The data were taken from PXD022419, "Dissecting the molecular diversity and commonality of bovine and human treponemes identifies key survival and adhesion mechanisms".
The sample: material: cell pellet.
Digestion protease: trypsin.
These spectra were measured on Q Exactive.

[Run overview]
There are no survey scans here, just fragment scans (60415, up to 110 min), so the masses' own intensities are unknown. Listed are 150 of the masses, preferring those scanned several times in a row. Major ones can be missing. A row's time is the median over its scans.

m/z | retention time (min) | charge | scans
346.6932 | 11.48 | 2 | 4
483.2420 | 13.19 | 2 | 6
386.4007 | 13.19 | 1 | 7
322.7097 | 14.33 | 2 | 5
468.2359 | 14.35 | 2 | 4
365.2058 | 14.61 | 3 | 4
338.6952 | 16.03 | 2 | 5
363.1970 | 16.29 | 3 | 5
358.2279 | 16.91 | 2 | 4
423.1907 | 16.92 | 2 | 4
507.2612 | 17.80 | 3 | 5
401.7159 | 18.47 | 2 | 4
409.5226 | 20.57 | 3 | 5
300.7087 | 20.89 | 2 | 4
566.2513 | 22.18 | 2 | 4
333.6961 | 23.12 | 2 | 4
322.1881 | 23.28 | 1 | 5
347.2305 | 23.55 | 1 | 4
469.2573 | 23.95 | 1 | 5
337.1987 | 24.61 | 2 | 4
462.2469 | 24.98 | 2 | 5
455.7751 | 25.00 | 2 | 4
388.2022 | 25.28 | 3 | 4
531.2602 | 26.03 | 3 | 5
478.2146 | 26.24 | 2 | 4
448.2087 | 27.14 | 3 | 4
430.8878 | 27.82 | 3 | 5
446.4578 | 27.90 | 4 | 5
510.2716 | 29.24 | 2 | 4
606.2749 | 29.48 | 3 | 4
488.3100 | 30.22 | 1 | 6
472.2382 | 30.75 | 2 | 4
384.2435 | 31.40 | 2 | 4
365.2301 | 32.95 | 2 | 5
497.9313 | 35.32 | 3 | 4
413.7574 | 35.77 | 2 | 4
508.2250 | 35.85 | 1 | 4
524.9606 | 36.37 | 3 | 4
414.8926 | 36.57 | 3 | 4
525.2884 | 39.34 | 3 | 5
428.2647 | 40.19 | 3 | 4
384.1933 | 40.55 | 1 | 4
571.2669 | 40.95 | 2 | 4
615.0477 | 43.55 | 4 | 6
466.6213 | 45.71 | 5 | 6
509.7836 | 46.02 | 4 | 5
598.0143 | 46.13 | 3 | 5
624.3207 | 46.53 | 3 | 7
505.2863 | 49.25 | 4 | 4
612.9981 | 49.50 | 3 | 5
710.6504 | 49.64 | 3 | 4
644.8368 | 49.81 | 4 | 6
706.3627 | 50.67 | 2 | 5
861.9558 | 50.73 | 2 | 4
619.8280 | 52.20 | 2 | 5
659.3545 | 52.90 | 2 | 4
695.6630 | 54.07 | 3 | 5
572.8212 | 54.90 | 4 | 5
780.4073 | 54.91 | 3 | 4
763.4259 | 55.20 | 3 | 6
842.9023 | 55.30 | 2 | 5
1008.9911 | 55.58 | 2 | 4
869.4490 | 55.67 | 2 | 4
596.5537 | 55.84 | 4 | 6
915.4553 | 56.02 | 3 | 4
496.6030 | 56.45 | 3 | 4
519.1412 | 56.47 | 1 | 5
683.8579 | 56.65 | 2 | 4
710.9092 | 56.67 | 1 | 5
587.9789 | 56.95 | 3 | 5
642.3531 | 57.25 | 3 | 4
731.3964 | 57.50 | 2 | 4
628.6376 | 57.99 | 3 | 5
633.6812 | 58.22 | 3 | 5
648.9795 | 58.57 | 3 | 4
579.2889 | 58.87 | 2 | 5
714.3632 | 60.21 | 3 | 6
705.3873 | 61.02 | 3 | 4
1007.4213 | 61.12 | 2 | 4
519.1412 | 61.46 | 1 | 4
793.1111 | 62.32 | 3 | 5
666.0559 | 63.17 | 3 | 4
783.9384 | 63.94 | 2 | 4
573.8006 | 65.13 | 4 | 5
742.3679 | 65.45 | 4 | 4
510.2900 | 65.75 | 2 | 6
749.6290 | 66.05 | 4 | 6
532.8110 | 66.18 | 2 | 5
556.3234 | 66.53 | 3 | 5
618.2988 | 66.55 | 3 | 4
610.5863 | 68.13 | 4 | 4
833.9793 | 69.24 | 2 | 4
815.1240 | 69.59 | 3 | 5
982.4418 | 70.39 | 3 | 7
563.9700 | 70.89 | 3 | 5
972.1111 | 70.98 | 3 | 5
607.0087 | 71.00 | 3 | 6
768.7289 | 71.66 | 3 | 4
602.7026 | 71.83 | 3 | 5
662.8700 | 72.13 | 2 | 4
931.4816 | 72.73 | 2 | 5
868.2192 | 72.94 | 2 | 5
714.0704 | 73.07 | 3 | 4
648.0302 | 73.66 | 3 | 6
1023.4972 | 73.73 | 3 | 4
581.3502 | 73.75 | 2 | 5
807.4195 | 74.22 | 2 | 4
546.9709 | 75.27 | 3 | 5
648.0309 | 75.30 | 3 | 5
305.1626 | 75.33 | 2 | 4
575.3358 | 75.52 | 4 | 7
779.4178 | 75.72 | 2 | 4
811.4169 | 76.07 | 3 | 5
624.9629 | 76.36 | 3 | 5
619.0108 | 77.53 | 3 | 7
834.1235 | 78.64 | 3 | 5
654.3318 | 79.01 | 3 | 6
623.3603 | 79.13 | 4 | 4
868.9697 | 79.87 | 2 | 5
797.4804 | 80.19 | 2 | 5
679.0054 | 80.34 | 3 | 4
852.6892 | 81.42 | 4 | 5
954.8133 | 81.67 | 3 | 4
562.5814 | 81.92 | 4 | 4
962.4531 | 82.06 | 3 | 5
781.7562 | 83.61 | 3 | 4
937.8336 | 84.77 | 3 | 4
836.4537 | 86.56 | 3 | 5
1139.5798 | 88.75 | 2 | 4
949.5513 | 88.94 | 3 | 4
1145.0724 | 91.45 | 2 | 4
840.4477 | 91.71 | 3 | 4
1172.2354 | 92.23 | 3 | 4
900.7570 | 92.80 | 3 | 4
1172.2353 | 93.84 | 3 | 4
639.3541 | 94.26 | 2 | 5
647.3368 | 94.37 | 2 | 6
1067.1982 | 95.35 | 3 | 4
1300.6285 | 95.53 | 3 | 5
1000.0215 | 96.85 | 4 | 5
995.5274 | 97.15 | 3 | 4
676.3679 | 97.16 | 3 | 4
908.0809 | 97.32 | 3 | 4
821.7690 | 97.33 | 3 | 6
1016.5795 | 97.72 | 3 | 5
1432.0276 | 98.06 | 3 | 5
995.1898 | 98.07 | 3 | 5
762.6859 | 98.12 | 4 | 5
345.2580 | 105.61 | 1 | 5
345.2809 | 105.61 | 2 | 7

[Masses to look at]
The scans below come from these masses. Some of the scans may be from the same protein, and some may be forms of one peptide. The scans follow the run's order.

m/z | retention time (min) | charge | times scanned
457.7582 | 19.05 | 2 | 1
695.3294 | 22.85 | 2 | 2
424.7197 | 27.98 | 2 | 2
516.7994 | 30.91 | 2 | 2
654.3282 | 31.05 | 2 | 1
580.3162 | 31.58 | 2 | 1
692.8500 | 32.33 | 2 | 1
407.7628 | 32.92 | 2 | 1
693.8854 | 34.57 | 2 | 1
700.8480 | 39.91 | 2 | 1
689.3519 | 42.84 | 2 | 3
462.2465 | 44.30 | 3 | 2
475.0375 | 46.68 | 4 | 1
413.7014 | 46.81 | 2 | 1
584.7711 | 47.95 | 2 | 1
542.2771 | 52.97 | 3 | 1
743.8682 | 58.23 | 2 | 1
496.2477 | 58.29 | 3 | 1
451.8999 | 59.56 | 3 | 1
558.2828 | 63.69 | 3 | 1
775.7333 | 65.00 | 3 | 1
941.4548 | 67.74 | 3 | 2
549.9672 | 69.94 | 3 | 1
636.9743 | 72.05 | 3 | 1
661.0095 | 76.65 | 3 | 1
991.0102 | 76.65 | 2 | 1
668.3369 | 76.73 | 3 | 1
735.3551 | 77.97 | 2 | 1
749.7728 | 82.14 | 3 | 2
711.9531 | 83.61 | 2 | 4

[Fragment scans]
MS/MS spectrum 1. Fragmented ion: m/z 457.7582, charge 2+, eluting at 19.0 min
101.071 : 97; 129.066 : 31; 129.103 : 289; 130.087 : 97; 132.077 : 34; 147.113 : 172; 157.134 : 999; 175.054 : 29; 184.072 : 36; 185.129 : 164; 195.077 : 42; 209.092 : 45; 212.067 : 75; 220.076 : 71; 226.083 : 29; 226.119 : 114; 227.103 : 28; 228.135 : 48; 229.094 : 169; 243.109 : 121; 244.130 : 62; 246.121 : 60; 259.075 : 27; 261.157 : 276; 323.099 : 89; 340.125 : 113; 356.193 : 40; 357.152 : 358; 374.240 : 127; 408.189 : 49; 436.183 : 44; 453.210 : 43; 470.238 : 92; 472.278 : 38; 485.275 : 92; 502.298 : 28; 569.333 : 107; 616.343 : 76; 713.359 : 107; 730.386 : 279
Marked peaks:
- 101.071: Q immonium
- 129.103: y1-H2O
- 130.087: y1-NH3
- 147.113: y1
- 157.134: a2
- 185.129: b2
- 228.135: int(LN)
- 229.094: int(NN)
- 243.109: int(NQ)
- 244.130: y2-NH3
- 261.157: y2
- 356.193: int(NQI)
- 357.152: int(NNQ)
- 374.240: y3
- 470.238: int(LNNQ)
- 485.275: y4-NH3
- 502.298: y4
- 616.343: y5
- 713.359: y6-NH3
- 730.386: y6
Call: ALNNQINK 99%

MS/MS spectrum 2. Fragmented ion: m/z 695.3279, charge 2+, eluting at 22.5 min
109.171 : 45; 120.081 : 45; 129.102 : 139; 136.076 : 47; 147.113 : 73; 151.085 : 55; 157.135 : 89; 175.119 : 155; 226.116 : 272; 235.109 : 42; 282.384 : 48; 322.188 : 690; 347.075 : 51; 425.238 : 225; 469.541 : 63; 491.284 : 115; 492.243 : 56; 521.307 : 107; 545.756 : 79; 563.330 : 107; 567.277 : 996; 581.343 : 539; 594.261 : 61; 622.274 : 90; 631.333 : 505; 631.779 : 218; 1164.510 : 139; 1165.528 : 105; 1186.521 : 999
Marked peaks: nothing assigned
Call: none found

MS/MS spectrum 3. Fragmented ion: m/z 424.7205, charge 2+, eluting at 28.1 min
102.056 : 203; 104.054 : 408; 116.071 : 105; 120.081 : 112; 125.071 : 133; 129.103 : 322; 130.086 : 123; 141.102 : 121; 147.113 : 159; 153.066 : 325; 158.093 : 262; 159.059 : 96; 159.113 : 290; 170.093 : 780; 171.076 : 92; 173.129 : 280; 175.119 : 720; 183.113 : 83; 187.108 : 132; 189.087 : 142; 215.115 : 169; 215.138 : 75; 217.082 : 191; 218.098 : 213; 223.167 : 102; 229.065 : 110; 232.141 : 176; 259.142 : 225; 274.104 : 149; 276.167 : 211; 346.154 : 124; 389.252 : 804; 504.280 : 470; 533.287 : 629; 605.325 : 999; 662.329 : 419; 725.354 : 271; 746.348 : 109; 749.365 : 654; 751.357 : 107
Marked peaks:
- 102.056: E immonium
- 104.054: M immonium
- 158.093: y1-NH3
- 159.113: a2
- 175.119: y1
- 187.108: b2
- 215.115: y2-NH3
- 232.141: y2
- 274.104: int(SEG)
- 346.154: y3-NH3
- 533.287: y5
- 662.329: y6
- 749.365: y7
Call: VSEGLMGR 99%

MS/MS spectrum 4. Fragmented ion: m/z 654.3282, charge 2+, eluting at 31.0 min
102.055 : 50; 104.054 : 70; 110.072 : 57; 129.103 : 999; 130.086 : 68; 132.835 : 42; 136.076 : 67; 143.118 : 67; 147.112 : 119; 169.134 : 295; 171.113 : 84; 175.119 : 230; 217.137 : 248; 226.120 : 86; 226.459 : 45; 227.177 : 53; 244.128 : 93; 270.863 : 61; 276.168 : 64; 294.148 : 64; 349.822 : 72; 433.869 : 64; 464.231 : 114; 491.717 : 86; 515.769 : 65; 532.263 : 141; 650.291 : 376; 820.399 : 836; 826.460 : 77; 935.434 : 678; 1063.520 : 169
Marked peaks:
- 102.055: E immonium
- 104.054: M immonium
- 143.118: int(GI-CO)
- 171.113: int(GI)
- 175.119: y1
- 217.137: a2
- 244.128: int(KD)
- 276.168: y2
- 464.231: y4
- 532.263: y10²⁺
- 650.291: y6
- 820.399: y8
- 935.434: y9
- 1063.520: y10
Call: LMKDGIGEGMTR 99%

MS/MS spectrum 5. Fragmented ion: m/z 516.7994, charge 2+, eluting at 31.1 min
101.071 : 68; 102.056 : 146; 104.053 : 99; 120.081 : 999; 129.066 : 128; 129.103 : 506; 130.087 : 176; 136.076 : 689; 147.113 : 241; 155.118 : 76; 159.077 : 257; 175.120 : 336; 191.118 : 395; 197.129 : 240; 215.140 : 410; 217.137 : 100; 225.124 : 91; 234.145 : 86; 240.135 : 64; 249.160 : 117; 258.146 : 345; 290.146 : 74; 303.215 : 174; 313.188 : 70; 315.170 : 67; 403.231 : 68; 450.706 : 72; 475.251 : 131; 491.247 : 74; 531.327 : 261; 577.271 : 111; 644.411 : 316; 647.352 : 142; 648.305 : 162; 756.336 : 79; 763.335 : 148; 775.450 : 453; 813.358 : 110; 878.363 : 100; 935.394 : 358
Marked peaks:
- 104.053: M immonium
- 129.103: y1-H2O
- 130.087: y1-NH3
- 147.113: y1
- 159.077: b2
- 240.135: b3-H2O
- 258.146: b3
- 303.215: y2
- 531.327: y4
- 644.411: y5
- 775.450: y6
Call: TGVMLIDRK 99%
Likely co-fragmented peptide: VGDDATWDR (2+), giving y1 175.120, y2 290.146, y4 577.271, y6 763.335, y7 878.363, y8 935.394

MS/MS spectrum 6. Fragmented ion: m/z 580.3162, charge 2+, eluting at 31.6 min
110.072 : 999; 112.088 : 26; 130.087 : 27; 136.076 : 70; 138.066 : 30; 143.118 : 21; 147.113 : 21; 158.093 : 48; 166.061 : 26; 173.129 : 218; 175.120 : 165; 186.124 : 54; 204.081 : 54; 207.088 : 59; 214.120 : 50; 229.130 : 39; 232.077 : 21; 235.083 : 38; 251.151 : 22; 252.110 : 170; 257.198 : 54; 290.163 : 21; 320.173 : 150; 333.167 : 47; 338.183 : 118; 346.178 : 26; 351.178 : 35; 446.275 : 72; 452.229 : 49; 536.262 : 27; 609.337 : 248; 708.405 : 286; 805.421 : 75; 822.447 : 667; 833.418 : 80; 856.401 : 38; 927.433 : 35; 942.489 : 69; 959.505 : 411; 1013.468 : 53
Marked peaks:
- 110.072: H immonium
- 112.088: R-NH3 immonium
- 136.076: Y immonium
- 158.093: y1-NH3
- 173.129: a2
- 175.120: y1
- 186.124: int(NV-CO)
- 214.120: int(NV)
- 229.130: y2-NH3
- 251.151: int(IH)
- 252.110: int(HN)
- 320.173: b3-H2O
- 338.183: b3
- 351.178: int(HNV)
- 446.275: y4
- 452.229: b4
- 609.337: y5
- 708.405: y6
- 805.421: y7-NH3
- 822.447: y7
- 942.489: y8-NH3
- 959.505: y8
Call: SIHNVYSLAR 99%

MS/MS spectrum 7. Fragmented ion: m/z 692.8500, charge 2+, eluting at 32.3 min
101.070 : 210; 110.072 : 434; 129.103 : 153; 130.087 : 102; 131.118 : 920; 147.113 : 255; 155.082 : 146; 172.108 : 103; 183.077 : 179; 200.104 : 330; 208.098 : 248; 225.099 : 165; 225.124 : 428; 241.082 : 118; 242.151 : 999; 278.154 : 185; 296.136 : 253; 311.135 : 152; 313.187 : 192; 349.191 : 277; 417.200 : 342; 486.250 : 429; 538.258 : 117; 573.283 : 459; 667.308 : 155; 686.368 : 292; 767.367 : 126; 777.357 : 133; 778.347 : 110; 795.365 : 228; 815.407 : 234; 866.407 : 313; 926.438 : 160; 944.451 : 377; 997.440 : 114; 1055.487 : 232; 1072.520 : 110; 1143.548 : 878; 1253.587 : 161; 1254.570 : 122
Marked peaks:
- 101.070: Q immonium
- 110.072: H immonium
- 129.103: y1-H2O
- 130.087: y1-NH3
- 147.113: y1
- 172.108: int(QA-CO)
- 200.104: int(QA)
- 225.099: int(SH)
- 225.124: b2-NH3
- 242.151: b2
- 278.154: y2
- 296.136: int(SHA)
- 313.187: b3
- 349.191: y3
- 486.250: y4
- 573.283: y5
- 686.368: y6
- 815.407: y7
- 926.438: y8-H2O
- 944.451: y8
- 1055.487: y9-NH3
- 1072.520: y9
- 1143.548: y10
- 1253.587: y11-H2O
- 1254.570: y11-NH3
Call: IQAQEELSHAMK 99%

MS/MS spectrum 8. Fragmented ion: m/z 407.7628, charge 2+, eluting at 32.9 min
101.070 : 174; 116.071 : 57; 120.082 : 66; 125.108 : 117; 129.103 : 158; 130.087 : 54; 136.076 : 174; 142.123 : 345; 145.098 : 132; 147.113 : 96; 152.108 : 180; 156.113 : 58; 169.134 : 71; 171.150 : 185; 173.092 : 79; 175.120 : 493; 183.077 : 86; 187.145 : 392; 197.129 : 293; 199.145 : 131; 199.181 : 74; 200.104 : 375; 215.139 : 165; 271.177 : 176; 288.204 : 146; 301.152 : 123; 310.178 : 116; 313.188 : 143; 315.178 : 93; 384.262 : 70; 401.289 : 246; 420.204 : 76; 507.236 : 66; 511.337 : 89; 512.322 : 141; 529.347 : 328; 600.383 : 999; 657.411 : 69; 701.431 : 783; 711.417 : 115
Marked peaks:
- 145.098: int(TA-CO)
- 173.092: int(TA)
- 175.120: y1
- 187.145: a2
- 197.129: b2-H2O
- 200.104: int(AQ)
- 215.139: b2
- 271.177: y2-NH3
- 288.204: y2
- 301.152: int(TAQ)
- 313.188: int(AQI)
- 384.262: y3-NH3
- 401.289: y3
- 511.337: y4-H2O
- 512.322: y4-NH3
- 529.347: y4
- 600.383: y5
- 701.431: y6
Call: LTAQIIR 98%

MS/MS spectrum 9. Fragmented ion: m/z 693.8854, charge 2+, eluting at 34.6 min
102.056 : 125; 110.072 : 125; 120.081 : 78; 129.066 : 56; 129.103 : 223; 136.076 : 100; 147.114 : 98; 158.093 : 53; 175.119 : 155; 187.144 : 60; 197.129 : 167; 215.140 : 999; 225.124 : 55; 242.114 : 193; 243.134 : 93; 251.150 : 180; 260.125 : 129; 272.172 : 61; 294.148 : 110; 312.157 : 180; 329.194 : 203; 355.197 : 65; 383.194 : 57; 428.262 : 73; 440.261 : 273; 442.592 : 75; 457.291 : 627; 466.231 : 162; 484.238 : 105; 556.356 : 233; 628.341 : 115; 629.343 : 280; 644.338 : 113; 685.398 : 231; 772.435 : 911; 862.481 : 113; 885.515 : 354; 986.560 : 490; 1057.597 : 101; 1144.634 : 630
Marked peaks:
- 102.056: a1
- 129.103: y1-H2O
- 147.114: y1
- 197.129: int(VP)
- 215.140: a2
- 225.124: b2-H2O
- 242.114: int(SAT-H2O)
- 243.134: b2
- 260.125: int(SAT)
- 312.157: b3-H2O
- 383.194: b4-H2O
- 440.261: y4-NH3
- 457.291: y4
- 484.238: b5-H2O
- 556.356: y5
- 685.398: y6
- 772.435: y7
- 885.515: y8
- 986.560: y9
- 1057.597: y10
- 1144.634: y11
Call: EISATLSEVPGRK 99%

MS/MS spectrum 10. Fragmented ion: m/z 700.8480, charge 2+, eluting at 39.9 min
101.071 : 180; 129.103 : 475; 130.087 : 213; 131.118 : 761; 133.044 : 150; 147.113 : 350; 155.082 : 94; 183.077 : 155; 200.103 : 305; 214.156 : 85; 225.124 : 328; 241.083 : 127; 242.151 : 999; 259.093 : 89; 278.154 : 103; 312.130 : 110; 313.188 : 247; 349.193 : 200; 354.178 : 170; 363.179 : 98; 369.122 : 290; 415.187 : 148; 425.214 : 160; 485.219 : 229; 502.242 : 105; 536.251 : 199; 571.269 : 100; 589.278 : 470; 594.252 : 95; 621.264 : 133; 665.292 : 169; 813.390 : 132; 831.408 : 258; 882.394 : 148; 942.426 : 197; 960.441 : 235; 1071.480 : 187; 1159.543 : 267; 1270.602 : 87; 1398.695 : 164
Compared with scan 7, this peptide measures about 16.00 Da heavier. The peaks in common include scan 7's b2, b3 and y1. Moved by the same mass: that scan's y4 to 502.242, y5 to 589.278, y7 to 831.408, y8 to 960.441, y10 to 1159.543.
Marked peaks:
- 101.071: Q immonium
- 129.103: y1-H2O
- 130.087: y1-NH3
- 147.113: y1
- 200.103: int(QA)
- 214.156: a2
- 225.124: b2-NH3
- 241.083: int(EE-H2O)
- 242.151: b2
- 259.093: int(EE)
- 313.188: b3
- 485.219: y4-NH3
- 502.242: y4
- 571.269: y5-H2O
- 589.278: y5
- 813.390: y7-H2O
- 831.408: y7
- 960.441: y8
- 1071.480: y9-NH3
- 1159.543: y10
Call: IQAQEELSHAM[+15.9949]K 55%; IQAQEELSH[+15.9949]AMK 45%

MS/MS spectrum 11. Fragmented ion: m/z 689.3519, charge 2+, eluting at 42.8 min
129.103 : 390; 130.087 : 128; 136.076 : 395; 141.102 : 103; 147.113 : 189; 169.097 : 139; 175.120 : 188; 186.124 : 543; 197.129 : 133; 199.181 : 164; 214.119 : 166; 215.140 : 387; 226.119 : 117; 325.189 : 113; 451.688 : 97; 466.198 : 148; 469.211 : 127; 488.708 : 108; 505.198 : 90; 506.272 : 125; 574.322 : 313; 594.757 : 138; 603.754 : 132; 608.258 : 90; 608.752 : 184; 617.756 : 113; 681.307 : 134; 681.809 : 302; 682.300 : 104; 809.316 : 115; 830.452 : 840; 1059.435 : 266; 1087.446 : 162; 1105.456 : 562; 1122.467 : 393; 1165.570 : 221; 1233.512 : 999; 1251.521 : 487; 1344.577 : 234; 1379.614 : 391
Marked peaks:
- 136.076: Y immonium
- 175.120: y1
- 186.124: a2
- 214.119: b2
- 325.189: int(PIN)
- 506.272: y4
- 830.452: y7
Call: NVNGYPINPYAR 90%

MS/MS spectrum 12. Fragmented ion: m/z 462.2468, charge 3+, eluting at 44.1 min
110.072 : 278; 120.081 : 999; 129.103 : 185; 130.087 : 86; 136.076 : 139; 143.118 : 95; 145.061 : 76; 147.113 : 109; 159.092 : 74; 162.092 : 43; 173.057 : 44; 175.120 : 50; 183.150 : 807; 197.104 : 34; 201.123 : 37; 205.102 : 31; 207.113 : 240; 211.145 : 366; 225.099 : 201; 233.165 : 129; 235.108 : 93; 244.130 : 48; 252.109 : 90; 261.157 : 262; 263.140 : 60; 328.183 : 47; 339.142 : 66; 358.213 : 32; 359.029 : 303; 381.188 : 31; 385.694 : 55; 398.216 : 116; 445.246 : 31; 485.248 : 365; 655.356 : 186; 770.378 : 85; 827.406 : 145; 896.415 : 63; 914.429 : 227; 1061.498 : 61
Marked peaks:
- 110.072: H immonium
- 120.081: F immonium
- 129.103: y1-H2O
- 130.087: y1-NH3
- 145.061: int(SG)
- 147.113: y1
- 173.057: int(GN[+0.9840])
- 183.150: a2
- 197.104: int(SH-CO)
- 201.123: int(LS)
- 207.113: int(FS-CO)
- 211.145: b2
- 225.099: int(SH)
- 235.108: int(FS)
- 244.130: y2-NH3
- 252.109: int(HN)
- 261.157: y2
- 328.183: y6²⁺
- 339.142: int(SHN)
- 358.213: int(PIF)
- 381.188: y3-NH3
- 385.694: y7²⁺
- 398.216: y3
- 445.246: int(PIFS)
- 485.248: y4
- 655.356: y6
- 770.378: y7
- 827.406: y8
- 896.415: y9-H2O
- 914.429: y9
- 1061.498: y10
Call: LPIFSGN[+0.9840]GLSHNK 99%

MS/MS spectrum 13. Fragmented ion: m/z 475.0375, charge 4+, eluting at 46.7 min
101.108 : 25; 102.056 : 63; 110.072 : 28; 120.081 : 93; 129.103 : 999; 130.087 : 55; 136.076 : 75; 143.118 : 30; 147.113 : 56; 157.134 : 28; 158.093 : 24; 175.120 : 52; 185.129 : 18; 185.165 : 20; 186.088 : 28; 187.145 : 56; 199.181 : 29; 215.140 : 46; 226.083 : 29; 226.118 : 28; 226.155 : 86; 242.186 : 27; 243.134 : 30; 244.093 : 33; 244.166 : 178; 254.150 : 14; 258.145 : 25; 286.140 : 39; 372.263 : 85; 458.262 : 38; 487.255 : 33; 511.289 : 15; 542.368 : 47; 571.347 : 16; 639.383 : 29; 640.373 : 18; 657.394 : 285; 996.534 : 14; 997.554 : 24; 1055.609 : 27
Marked peaks:
- 101.108: a1
- 129.103: y1-H2O
- 130.087: y1-NH3
- 147.113: y1
- 258.145: y2-NH3
- 458.262: y4-NH3
- 511.289: b10-NH3²⁺
- 571.347: y5-NH3
- 640.373: b6
Call: KAMLPVSTPIASILLSQK 60%; AVKGASNRPLKSISDLLK 15%

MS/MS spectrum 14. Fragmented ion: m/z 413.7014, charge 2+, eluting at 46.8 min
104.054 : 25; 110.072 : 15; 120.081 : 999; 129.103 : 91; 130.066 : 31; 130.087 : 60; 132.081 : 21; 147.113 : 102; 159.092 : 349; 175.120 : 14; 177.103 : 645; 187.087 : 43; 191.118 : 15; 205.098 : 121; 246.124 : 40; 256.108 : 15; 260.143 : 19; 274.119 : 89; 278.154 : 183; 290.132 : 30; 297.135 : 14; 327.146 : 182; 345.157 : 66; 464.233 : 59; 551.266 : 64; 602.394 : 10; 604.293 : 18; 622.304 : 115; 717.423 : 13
Marked peaks:
- 104.054: M immonium
- 120.081: F immonium
- 129.103: y1-H2O
- 130.087: y1-NH3
- 147.113: y1
- 159.092: W immonium
- 177.103: a2
- 187.087: b2-H2O
- 205.098: b2
- 246.124: int(SW-CO)
- 256.108: int(SW-H2O)
- 260.143: y2-H2O
- 274.119: int(SW)
- 278.154: y2
- 345.157: b4-H2O
- 464.233: y3
- 551.266: y4
- 604.293: y5-H2O
- 622.304: y5
Call: GFASWMK 99%

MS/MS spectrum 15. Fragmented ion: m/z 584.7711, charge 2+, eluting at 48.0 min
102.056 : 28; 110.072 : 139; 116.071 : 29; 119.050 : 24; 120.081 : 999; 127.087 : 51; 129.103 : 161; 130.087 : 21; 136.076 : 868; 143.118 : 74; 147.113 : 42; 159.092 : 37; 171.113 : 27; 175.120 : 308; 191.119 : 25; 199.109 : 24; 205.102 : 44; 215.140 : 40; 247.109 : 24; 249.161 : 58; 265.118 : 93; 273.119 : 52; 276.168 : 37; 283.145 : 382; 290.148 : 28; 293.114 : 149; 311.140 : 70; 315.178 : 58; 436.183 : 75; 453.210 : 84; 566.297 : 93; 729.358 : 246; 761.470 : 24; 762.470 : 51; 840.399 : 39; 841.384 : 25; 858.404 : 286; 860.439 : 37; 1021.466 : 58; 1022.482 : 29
Marked peaks:
- 102.056: E immonium
- 120.081: F immonium
- 136.076: Y immonium
- 175.120: y1
- 265.118: int(YE-CO)
- 273.119: y2-NH3
- 283.145: a2
- 290.148: y2
- 293.114: int(YE)
- 311.140: b2
- 436.183: y3-NH3
- 453.210: y3
- 566.297: y4
- 729.358: y5
- 840.399: y6-H2O
- 841.384: y6-NH3
- 858.404: y6
- 1021.466: y7
Call: FYEYIYDR 99%

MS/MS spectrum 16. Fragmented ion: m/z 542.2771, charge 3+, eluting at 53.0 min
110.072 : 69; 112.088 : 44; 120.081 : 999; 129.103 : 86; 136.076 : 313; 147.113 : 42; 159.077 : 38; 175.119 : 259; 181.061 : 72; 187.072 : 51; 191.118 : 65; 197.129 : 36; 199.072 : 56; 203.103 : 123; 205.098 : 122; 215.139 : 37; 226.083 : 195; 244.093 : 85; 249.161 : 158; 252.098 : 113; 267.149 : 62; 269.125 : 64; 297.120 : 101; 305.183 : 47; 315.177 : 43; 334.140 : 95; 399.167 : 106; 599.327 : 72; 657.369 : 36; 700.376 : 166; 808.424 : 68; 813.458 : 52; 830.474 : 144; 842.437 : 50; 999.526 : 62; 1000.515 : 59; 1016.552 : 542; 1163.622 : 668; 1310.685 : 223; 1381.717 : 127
Marked peaks:
- 112.088: R-NH3 immonium
- 120.081: F immonium
- 159.077: int(GE-CO)
- 175.119: y1
- 187.072: int(GE)
- 197.129: int(IT-H2O)
- 205.098: int(FG)
- 215.139: int(IT)
- 226.083: b2-H2O
- 244.093: b2
- 297.120: b3-H2O
- 334.140: int(FGE)
- 599.327: y5-NH3
- 700.376: y6-NH3
- 813.458: y7-NH3
- 830.474: y7
- 999.526: y9-NH3
- 1016.552: y9
- 1163.622: y10
- 1310.685: y11
- 1381.717: y12
Call: ENAFFGEITAVRDR 90%

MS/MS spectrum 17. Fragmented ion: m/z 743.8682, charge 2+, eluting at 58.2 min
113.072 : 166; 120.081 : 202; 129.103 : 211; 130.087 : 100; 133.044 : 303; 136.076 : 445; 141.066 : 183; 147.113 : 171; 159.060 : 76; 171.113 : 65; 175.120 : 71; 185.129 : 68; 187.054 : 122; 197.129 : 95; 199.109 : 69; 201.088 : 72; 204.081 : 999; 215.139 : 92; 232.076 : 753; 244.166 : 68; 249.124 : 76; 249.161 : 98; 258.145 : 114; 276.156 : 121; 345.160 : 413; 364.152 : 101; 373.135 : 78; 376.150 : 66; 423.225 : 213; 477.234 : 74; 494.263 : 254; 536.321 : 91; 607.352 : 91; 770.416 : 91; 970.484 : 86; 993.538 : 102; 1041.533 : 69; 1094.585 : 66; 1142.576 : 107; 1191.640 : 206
Marked peaks:
- 120.081: F immonium
- 129.103: y1-H2O
- 130.087: y1-NH3
- 133.044: a1
- 136.076: Y immonium
- 147.113: y1
- 185.129: int(AL)
- 197.129: int(LT-H2O)
- 201.088: int(AE)
- 204.081: a2
- 215.139: int(LT)
- 232.076: b2
- 258.145: y2-H2O
- 276.156: y2
- 345.160: b3
- 364.152: int(AEY)
- 423.225: y3
- 477.234: y4-NH3
- 494.263: y4
- 607.352: y5
- 770.416: y6
- 970.484: y8
- 1041.533: y9
- 1142.576: y10
Call: C[+57.0215]ALTAAEYLAFEK 99%

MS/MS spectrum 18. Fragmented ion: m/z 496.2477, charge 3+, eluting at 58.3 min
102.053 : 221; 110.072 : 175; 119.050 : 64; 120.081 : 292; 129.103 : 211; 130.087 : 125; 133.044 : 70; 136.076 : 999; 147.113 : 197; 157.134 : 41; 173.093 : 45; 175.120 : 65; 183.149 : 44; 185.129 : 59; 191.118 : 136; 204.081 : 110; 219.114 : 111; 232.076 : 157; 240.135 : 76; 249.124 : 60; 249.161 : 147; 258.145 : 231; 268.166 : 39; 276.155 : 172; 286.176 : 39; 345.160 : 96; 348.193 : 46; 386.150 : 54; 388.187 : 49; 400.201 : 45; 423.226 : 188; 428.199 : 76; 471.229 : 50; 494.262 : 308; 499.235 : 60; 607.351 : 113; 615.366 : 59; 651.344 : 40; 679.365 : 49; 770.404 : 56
The same neutral mass as scan 17, in a different charge state and at about the same time. The peaks in common include that scan's b2, b3, y1, y2, y3, y4, y5 and y6.
Marked peaks:
- 120.081: F immonium
- 129.103: y1-H2O
- 130.087: y1-NH3
- 133.044: a1
- 136.076: Y immonium
- 147.113: y1
- 157.134: int(AL-CO)
- 173.093: int(TA)
- 185.129: int(AL)
- 191.118: int(AF-CO)
- 204.081: a2
- 219.114: int(AF)
- 232.076: b2
- 258.145: y2-H2O
- 268.166: int(ALT-H2O)
- 276.155: y2
- 286.176: int(ALT)
- 345.160: b3
- 348.193: int(YLA)
- 423.226: y3
- 428.199: b4-H2O
- 494.262: y4
- 499.235: b5-H2O
- 607.351: y5
- 770.404: y6
Call: C[+57.0215]ALTAAEYLAFEK 99%

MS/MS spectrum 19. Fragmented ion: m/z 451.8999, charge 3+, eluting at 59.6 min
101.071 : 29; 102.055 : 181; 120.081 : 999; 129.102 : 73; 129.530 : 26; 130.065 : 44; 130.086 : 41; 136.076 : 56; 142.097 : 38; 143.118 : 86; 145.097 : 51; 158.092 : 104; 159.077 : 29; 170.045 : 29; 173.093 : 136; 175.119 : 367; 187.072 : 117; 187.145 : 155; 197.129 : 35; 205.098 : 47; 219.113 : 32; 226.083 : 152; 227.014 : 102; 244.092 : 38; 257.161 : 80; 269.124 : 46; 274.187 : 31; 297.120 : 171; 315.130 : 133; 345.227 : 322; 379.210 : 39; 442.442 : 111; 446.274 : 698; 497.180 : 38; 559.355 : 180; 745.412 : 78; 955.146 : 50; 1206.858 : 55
Relative to scan 16, the neutral mass is about 271.13 Da lighter. The peaks in common include scan 16's b2 and y1. Moved by the same mass: scan 16's y7 to 559.355 (y5 here), y9 to 745.412 (y7 here).
Marked peaks:
- 102.055: a1
- 120.081: F immonium
- 145.097: int(TA-CO)
- 158.092: y1-NH3
- 159.077: int(GE-CO)
- 173.093: int(TA)
- 175.119: y1
- 187.072: int(GE)
- 205.098: int(FG)
- 219.113: int(AF)
- 226.083: b2-H2O
- 244.092: b2
- 257.161: y2-NH3
- 274.187: y2
- 297.120: b3-H2O
- 315.130: b3
- 345.227: y3
- 446.274: y4
- 559.355: y5
- 745.412: y7
Call: ENAFFGEITAVR 99%

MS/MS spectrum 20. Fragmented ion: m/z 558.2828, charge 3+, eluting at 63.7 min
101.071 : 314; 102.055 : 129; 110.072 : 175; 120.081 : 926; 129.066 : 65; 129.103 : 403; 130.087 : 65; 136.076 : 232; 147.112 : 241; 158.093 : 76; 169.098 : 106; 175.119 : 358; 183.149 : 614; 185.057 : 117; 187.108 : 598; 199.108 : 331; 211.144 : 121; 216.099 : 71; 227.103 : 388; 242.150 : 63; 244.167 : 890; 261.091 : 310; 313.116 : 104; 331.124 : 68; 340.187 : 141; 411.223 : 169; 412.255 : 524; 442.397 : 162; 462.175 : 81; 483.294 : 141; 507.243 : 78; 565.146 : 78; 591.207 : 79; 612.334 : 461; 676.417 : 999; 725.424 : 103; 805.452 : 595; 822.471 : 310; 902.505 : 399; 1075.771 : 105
Marked peaks:
- 101.071: Q immonium
- 102.055: E immonium
- 120.081: F immonium
- 129.103: y1-H2O
- 130.087: y1-NH3
- 147.112: y1
- 169.098: int(AP)
- 183.149: int(LP-CO)
- 185.057: b2-H2O
- 211.144: int(LP)
- 216.099: int(SQ)
- 242.150: y5²⁺
- 244.167: y2
- 261.091: int(ME)
- 313.116: b3-H2O
- 331.124: b3
- 340.187: int(PIE)
- 411.223: int(PIEA)
- 412.255: y4
- 483.294: y5
- 591.207: b5
- 612.334: y6
- 725.424: y7
- 805.452: y8-NH3
- 822.471: y8
Call: DSQMEFLPIEAPAPK 99%

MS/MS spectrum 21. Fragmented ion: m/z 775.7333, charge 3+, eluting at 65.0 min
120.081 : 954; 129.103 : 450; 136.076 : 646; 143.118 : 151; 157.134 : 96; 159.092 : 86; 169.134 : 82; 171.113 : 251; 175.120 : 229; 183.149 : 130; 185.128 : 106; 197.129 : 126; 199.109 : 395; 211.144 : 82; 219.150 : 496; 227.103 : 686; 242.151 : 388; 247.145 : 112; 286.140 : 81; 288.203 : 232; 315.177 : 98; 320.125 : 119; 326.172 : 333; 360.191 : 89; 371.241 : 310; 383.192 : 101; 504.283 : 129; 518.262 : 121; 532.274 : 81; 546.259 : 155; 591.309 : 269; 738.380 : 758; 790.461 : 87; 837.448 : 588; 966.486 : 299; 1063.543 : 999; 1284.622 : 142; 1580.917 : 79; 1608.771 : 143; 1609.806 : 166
Marked peaks:
- 120.081: F immonium
- 136.076: Y immonium
- 143.118: int(GL-CO)
- 171.113: int(GL)
- 175.120: y1
- 183.149: int(PI-CO)
- 199.109: int(PE-CO)
- 211.144: int(PI)
- 219.150: a2
- 227.103: int(PE)
- 247.145: b2
- 286.140: int(DGL)
- 288.203: y2
- 320.125: int(FDG)
- 326.172: int(PID)
- 383.192: int(PIDG)
- 504.283: y4
- 532.274: b5
- 546.259: int(PIDGY)
- 591.309: y5
- 738.380: y6
- 837.448: y7
- 966.486: y8
- 1063.543: y9
Call: VFDGLGKPIDGYPEVFSSELR 99%

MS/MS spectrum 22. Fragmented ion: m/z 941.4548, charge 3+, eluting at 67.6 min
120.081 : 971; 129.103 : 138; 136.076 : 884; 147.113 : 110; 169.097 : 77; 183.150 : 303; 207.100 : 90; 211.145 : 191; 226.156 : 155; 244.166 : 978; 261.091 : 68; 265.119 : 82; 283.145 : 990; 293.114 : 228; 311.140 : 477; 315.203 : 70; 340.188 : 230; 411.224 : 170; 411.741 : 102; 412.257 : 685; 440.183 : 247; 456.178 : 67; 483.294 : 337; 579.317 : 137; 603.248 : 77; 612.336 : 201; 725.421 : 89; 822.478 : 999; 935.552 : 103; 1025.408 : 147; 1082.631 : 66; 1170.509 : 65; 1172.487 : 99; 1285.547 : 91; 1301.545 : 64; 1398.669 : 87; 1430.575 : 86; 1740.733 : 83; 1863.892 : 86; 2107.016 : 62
Compared with scan 20, the neutral mass is about 1149.52 Da heavier. Recurring here: scan 20's y1, y2, y4, y5, y6, y7 and y8. Shifted by that mass: scan 20's b5 to 1740.733 (b13 here).
Marked peaks:
- 120.081: F immonium
- 129.103: y1-H2O
- 136.076: Y immonium
- 147.113: y1
- 169.097: int(AP)
- 183.150: int(LP-CO)
- 211.145: int(LP)
- 226.156: y2-H2O
- 244.166: y2
- 261.091: int(ME)
- 265.119: int(YE-CO)
- 283.145: a2
- 293.114: int(YE)
- 311.140: b2
- 315.203: y3
- 340.188: int(PIE)
- 411.224: int(PIEA)
- 411.741: y8²⁺
- 412.257: y4
- 440.183: b3
- 456.178: int(YEY)
- 483.294: y5
- 579.317: int(PIEAPA)
- 603.248: b4
- 612.336: y6
- 725.421: y7
- 822.478: y8
- 935.552: y9
- 1082.631: y10
- 1740.733: b13
- 2107.016: y18
Call: FYEYIYDRDSQMEFLPIEAPAPK 99%

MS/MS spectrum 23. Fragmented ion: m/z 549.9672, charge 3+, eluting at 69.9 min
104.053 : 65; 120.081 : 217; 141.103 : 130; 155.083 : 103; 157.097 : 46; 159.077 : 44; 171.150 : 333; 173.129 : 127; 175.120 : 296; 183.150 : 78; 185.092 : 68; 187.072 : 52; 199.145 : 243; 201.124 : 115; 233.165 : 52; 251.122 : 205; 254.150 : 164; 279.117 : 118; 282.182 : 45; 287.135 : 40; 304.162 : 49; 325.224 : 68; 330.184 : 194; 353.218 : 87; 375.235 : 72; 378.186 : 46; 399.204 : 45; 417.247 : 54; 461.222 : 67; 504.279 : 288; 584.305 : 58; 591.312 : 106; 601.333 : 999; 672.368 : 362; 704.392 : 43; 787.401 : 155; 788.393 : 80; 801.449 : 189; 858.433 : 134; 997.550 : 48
Marked peaks:
- 104.053: M immonium
- 120.081: F immonium
- 157.097: int(PS-CO)
- 159.077: int(AD-CO)
- 171.150: a2
- 173.129: int(LS-CO)
- 175.120: y1
- 185.092: int(PS)
- 187.072: int(AD)
- 199.145: b2
- 201.124: int(LS)
- 251.122: int(MF-CO)
- 279.117: int(MF)
- 287.135: y2-NH3
- 304.162: y2
- 330.184: b3
- 378.186: int(VMF)
- 417.247: y3
- 504.279: y4
- 584.305: y5-NH3
- 601.333: y5
- 672.368: y6
- 787.401: y7
- 858.433: y8
Call: VVMFLSLADAPSIER 99%
Likely co-fragmented peptide: LWPGVVPVPITDSIR (3+), giving y3 375.235, y5 591.312, y6 704.392, y7 801.449

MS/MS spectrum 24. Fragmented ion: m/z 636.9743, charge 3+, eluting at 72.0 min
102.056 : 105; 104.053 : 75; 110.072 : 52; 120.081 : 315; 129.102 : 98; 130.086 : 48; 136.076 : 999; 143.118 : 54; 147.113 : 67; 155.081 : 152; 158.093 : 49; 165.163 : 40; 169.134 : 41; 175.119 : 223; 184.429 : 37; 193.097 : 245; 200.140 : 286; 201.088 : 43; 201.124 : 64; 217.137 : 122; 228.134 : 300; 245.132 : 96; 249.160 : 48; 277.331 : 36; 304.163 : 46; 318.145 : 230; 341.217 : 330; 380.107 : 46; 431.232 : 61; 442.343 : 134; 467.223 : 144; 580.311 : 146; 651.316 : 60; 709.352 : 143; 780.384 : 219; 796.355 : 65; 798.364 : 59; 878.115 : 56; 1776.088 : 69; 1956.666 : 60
Marked peaks:
- 102.056: E immonium
- 136.076: Y immonium
- 155.081: int(PG)
- 158.093: y1-NH3
- 175.119: y1
- 193.097: a2
- 201.088: int(AE)
- 304.163: y2
- 318.145: b3
- 431.232: int(PGYL)
- 467.223: y3
- 580.311: y4
- 651.316: b6
- 709.352: y5
- 780.384: y6
Call: GYPGYLYSDLAELYER 98%

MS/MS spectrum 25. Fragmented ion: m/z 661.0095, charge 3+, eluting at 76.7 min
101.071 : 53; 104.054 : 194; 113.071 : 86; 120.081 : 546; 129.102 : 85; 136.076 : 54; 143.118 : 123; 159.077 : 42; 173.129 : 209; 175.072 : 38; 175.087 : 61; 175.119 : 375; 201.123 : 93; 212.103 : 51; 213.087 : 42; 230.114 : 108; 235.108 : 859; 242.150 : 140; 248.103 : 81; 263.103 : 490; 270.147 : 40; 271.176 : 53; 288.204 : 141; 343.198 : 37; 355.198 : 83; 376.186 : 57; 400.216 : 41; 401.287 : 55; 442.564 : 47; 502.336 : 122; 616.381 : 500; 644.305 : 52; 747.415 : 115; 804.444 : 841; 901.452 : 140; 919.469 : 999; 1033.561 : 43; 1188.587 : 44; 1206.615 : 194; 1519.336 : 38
Marked peaks:
- 101.071: Q immonium
- 104.054: M immonium
- 120.081: F immonium
- 159.077: int(TG)
- 173.129: int(IS-CO)
- 175.072: int(SS)
- 175.119: y1
- 201.123: int(IS)
- 212.103: int(QT-H2O)
- 230.114: int(QT)
- 235.108: a2
- 242.150: int(IQ)
- 263.103: b2
- 271.176: y2-NH3
- 288.204: y2
- 343.198: int(IQT)
- 376.186: b3
- 401.287: y3
- 502.336: y4
- 616.381: y5
- 644.305: b6-H2O
- 747.415: y6
- 804.444: y7
- 901.452: y8-H2O
- 919.469: y8
- 1188.587: y11-H2O
- 1206.615: y11
Call: DFIQTGISSIDGMNTLIR 99%

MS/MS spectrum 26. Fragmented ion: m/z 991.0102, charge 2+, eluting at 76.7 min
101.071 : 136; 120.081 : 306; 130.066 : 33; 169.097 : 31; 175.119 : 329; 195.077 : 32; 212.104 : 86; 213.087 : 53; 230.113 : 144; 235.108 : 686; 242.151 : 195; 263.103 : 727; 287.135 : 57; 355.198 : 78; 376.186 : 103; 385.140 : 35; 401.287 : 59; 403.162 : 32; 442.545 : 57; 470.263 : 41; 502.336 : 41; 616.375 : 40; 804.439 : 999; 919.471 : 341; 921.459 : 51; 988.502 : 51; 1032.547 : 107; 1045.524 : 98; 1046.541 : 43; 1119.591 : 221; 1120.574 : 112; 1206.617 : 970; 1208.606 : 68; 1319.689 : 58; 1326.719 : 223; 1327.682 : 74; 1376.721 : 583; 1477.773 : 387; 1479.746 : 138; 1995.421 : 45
Same neutral mass as scan 25, in a different charge state and at about the same time. The peaks in common include scan 25's b3, y1, y3, y4, y5, y7, y8 and y11.
Marked peaks:
- 101.071: Q immonium
- 120.081: F immonium
- 175.119: y1
- 212.104: int(QT-H2O)
- 230.113: int(QT)
- 235.108: a2
- 242.151: int(IQ)
- 263.103: b2
- 287.135: int(QTG)
- 376.186: b3
- 401.287: y3
- 502.336: y4
- 616.375: y5
- 804.439: y7
- 919.471: y8
- 1032.547: y9
- 1045.524: b10-NH3
- 1119.591: y10
- 1206.617: y11
- 1319.689: y12
- 1376.721: y13
- 1477.773: y14
Call: DFIQTGISSIDGMNTLIR 99%

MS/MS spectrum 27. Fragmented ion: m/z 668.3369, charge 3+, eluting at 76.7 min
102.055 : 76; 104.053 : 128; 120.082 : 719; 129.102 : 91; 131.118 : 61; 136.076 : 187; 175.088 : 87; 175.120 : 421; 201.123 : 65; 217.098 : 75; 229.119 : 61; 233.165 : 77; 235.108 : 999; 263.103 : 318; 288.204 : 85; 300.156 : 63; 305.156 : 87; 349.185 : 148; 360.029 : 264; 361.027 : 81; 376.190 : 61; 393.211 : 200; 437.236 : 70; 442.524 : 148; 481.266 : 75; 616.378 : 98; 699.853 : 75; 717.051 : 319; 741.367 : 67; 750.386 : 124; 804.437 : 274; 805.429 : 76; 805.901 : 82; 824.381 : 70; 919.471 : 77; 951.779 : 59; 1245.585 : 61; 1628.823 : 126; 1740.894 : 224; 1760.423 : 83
Marked peaks:
- 104.053: M immonium
- 120.082: F immonium
- 175.120: y1
- 201.123: int(IS)
- 235.108: a2
- 263.103: b2
- 288.204: y2
- 376.190: b3
- 616.378: y5
- 699.853: y13²⁺
- 741.367: y14-H2O²⁺
- 750.386: y14²⁺
- 804.437: y7
- 805.901: y15-NH3²⁺
- 1740.894: y16
Call: DFIQTGISSIDGMNTLIR and a sodium ion in place of a proton (+21.982 Da), position not fixed by the fragments 40%

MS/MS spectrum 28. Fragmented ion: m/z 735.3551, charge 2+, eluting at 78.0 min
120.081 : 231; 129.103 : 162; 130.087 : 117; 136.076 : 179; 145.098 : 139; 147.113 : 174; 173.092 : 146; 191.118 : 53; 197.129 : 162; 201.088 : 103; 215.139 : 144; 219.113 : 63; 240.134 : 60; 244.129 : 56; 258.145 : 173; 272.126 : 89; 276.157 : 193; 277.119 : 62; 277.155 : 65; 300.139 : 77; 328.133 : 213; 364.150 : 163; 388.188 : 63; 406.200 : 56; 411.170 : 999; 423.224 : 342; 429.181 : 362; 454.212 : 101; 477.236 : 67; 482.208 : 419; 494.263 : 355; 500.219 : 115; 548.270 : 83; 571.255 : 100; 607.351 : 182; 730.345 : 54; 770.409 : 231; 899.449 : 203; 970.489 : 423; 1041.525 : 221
Against scan 18, the neutral mass is about 17.03 Da lighter. Recurring here: that scan's y1, y2, y3, y4, y5 and y6. Shifted by that mass: that scan's b3 to 328.133.
Marked peaks:
- 120.081: F immonium
- 129.103: y1-H2O
- 130.087: y1-NH3
- 136.076: Y immonium
- 145.098: int(TA-CO)
- 147.113: y1
- 173.092: int(TA)
- 191.118: int(AF-CO)
- 197.129: int(LT-H2O)
- 201.088: int(AE)
- 215.139: int(LT)
- 219.113: int(AF)
- 244.129: int(TAA)
- 258.145: y2-H2O
- 272.126: int(AAE)
- 276.157: y2
- 277.119: int(FE)
- 277.155: int(YL)
- 300.139: a3
- 328.133: b3
- 364.150: int(AEY)
- 406.200: y3-NH3
- 411.170: b4-H2O
- 423.224: y3
- 429.181: b4
- 477.236: y4-NH3
- 482.208: b5-H2O
- 494.263: y4
- 500.219: b5
- 571.255: b6
- 607.351: y5
- 770.409: y6
- 899.449: y7
- 970.489: y8
- 1041.525: y9
Call: C[+39.9949]ALTAAEYLAFEK 70%

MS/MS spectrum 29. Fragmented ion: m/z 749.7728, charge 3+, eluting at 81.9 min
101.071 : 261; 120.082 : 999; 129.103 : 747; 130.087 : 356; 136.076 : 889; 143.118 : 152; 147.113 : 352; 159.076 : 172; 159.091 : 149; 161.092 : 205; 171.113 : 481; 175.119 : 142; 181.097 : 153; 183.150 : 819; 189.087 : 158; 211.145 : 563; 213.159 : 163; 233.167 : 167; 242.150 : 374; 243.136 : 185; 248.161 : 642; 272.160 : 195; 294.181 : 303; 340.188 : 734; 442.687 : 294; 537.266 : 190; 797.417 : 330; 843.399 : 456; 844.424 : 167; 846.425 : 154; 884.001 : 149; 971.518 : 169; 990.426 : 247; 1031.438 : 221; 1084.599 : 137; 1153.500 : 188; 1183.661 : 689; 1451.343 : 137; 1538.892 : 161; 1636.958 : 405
Marked peaks:
- 101.071: Q immonium
- 129.103: y1-H2O
- 130.087: y1-NH3
- 143.118: a2
- 147.113: y1
- 171.113: b2
- 248.161: y2
- 272.160: b3
- 340.188: int(PLE)
- 971.518: y8
- 1084.599: y9
- 1183.661: y10
- 1636.958: y14
Call: LGTPLEVLQIVLKHEESITK 90%

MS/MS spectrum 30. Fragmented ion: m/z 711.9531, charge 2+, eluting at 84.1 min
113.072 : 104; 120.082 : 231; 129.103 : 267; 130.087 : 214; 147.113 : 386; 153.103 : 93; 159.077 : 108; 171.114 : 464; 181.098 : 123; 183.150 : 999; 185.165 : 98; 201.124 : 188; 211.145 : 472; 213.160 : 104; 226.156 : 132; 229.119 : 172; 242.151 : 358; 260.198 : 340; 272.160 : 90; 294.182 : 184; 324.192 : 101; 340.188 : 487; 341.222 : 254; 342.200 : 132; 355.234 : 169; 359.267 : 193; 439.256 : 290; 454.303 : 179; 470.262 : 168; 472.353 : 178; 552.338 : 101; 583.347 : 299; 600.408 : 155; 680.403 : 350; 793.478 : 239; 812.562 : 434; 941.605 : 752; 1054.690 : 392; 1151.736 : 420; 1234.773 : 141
Relative to scan 29, this peptide measures about 824.40 Da lighter. Recurring here: scan 29's b2, b3 and y1. Shifted by that mass: that scan's y9 to 260.198 (y2 here), y14 to 812.562 (y7 here).
Marked peaks:
- 129.103: y1-H2O
- 130.087: y1-NH3
- 147.113: y1
- 153.103: b2-H2O
- 159.077: int(GT)
- 171.114: b2
- 183.150: int(PL-CO)
- 185.165: int(VL-CO)
- 201.124: int(EV-CO)
- 211.145: int(PL)
- 213.160: int(VL)
- 229.119: int(EV)
- 242.151: int(LQ)
- 260.198: y2
- 272.160: b3
- 324.192: int(LEV-H2O)
- 340.188: int(PLE)
- 341.222: int(VLQ)
- 342.200: int(LEV)
- 355.234: int(LQI)
- 359.267: y3
- 439.256: int(PLEV)
- 454.303: int(VLQI)
- 470.262: int(EVLQ)
- 472.353: y4
- 552.338: int(PLEVL)
- 600.408: y5
- 680.403: int(PLEVLQ)
- 812.562: y7
- 941.605: y8
- 1054.690: y9
- 1151.736: y10
- 1234.773: y11-H2O
Call: LGTPLEVLQIVLK 99%

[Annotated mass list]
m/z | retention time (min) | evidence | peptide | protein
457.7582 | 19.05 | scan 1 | ALNNQINK | ftnA
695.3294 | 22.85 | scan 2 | unlabelled | -
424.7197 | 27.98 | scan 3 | VSEGLMGR | atpB
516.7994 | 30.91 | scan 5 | TGVMLIDRK | ftnA
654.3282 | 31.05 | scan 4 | LMKDGIGEGMTR | atpB
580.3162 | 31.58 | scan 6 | SIHNVYSLAR | ftnA
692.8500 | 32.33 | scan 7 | IQAQEELSHAMK | ftnA
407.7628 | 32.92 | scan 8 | LTAQIIR | atpB
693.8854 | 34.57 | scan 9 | EISATLSEVPGRK | atpB
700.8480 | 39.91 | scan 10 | IQAQEELSHAM[+15.9949]K (site uncertain) | ftnA
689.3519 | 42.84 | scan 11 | NVNGYPINPYAR | atpB
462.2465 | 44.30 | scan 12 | LPIFSGN[+0.9840]GLSHNK | atpB
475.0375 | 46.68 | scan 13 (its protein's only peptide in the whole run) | KAMLPVSTPIASILLSQK (uncertain) | diguanylate cyclase (A0A1I3MSW3), if the peptide is right (rests on one peptide)
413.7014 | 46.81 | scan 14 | GFASWMK | ftnA
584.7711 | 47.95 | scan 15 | FYEYIYDR | ftnA
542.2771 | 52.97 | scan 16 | ENAFFGEITAVRDR | atpB
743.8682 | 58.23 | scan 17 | C[+57.0215]ALTAAEYLAFEK | atpB
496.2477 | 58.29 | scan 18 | C[+57.0215]ALTAAEYLAFEK | atpB
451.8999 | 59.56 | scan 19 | ENAFFGEITAVR | atpB
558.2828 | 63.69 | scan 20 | DSQMEFLPIEAPAPK | ftnA
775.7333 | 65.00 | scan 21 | VFDGLGKPIDGYPEVFSSELR | atpB
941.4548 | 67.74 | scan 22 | FYEYIYDRDSQMEFLPIEAPAPK | ftnA
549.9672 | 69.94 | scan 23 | VVMFLSLADAPSIER | atpB
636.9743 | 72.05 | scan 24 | GYPGYLYSDLAELYER | atpB
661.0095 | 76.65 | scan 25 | DFIQTGISSIDGMNTLIR | atpB
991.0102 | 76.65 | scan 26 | DFIQTGISSIDGMNTLIR | atpB
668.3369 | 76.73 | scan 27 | DFIQTGISSIDGMNTLIR, carrying a sodium ion in place of a proton (+21.982 Da) at an undetermined site (only a guess) | atpB, if the peptide is right
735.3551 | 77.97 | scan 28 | C[+39.9949]ALTAAEYLAFEK (uncertain) | atpB, if the peptide is right
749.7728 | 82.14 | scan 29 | LGTPLEVLQIVLKHEESITK | ftnA
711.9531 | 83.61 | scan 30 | LGTPLEVLQIVLK | ftnA

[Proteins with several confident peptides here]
- Scans 1, 5, 6, 7, 10, 14, 15, 20, 22, 29 and 30: 10 peptides of Ferritin (ftnA, A0A0B7GY71, Treponema phagedenis). These scans cover residues 9-16, 38-109 and 148-156 of its 162 residues.
- Scans 3, 4, 8, 9, 11, 12, 16, 17, 18, 19, 21, 23, 24, 25 and 26: 13 peptides of V-type ATP synthase beta chain (atpB, A0A0B7GQB5, Treponema phagedenis). These scans cover residues 23-36, 82-122, 127-144, 148-167, 208-222, 228-240, 260-288 and 352-363 of its 481 residues. Scans 27 and 28 may belong here too.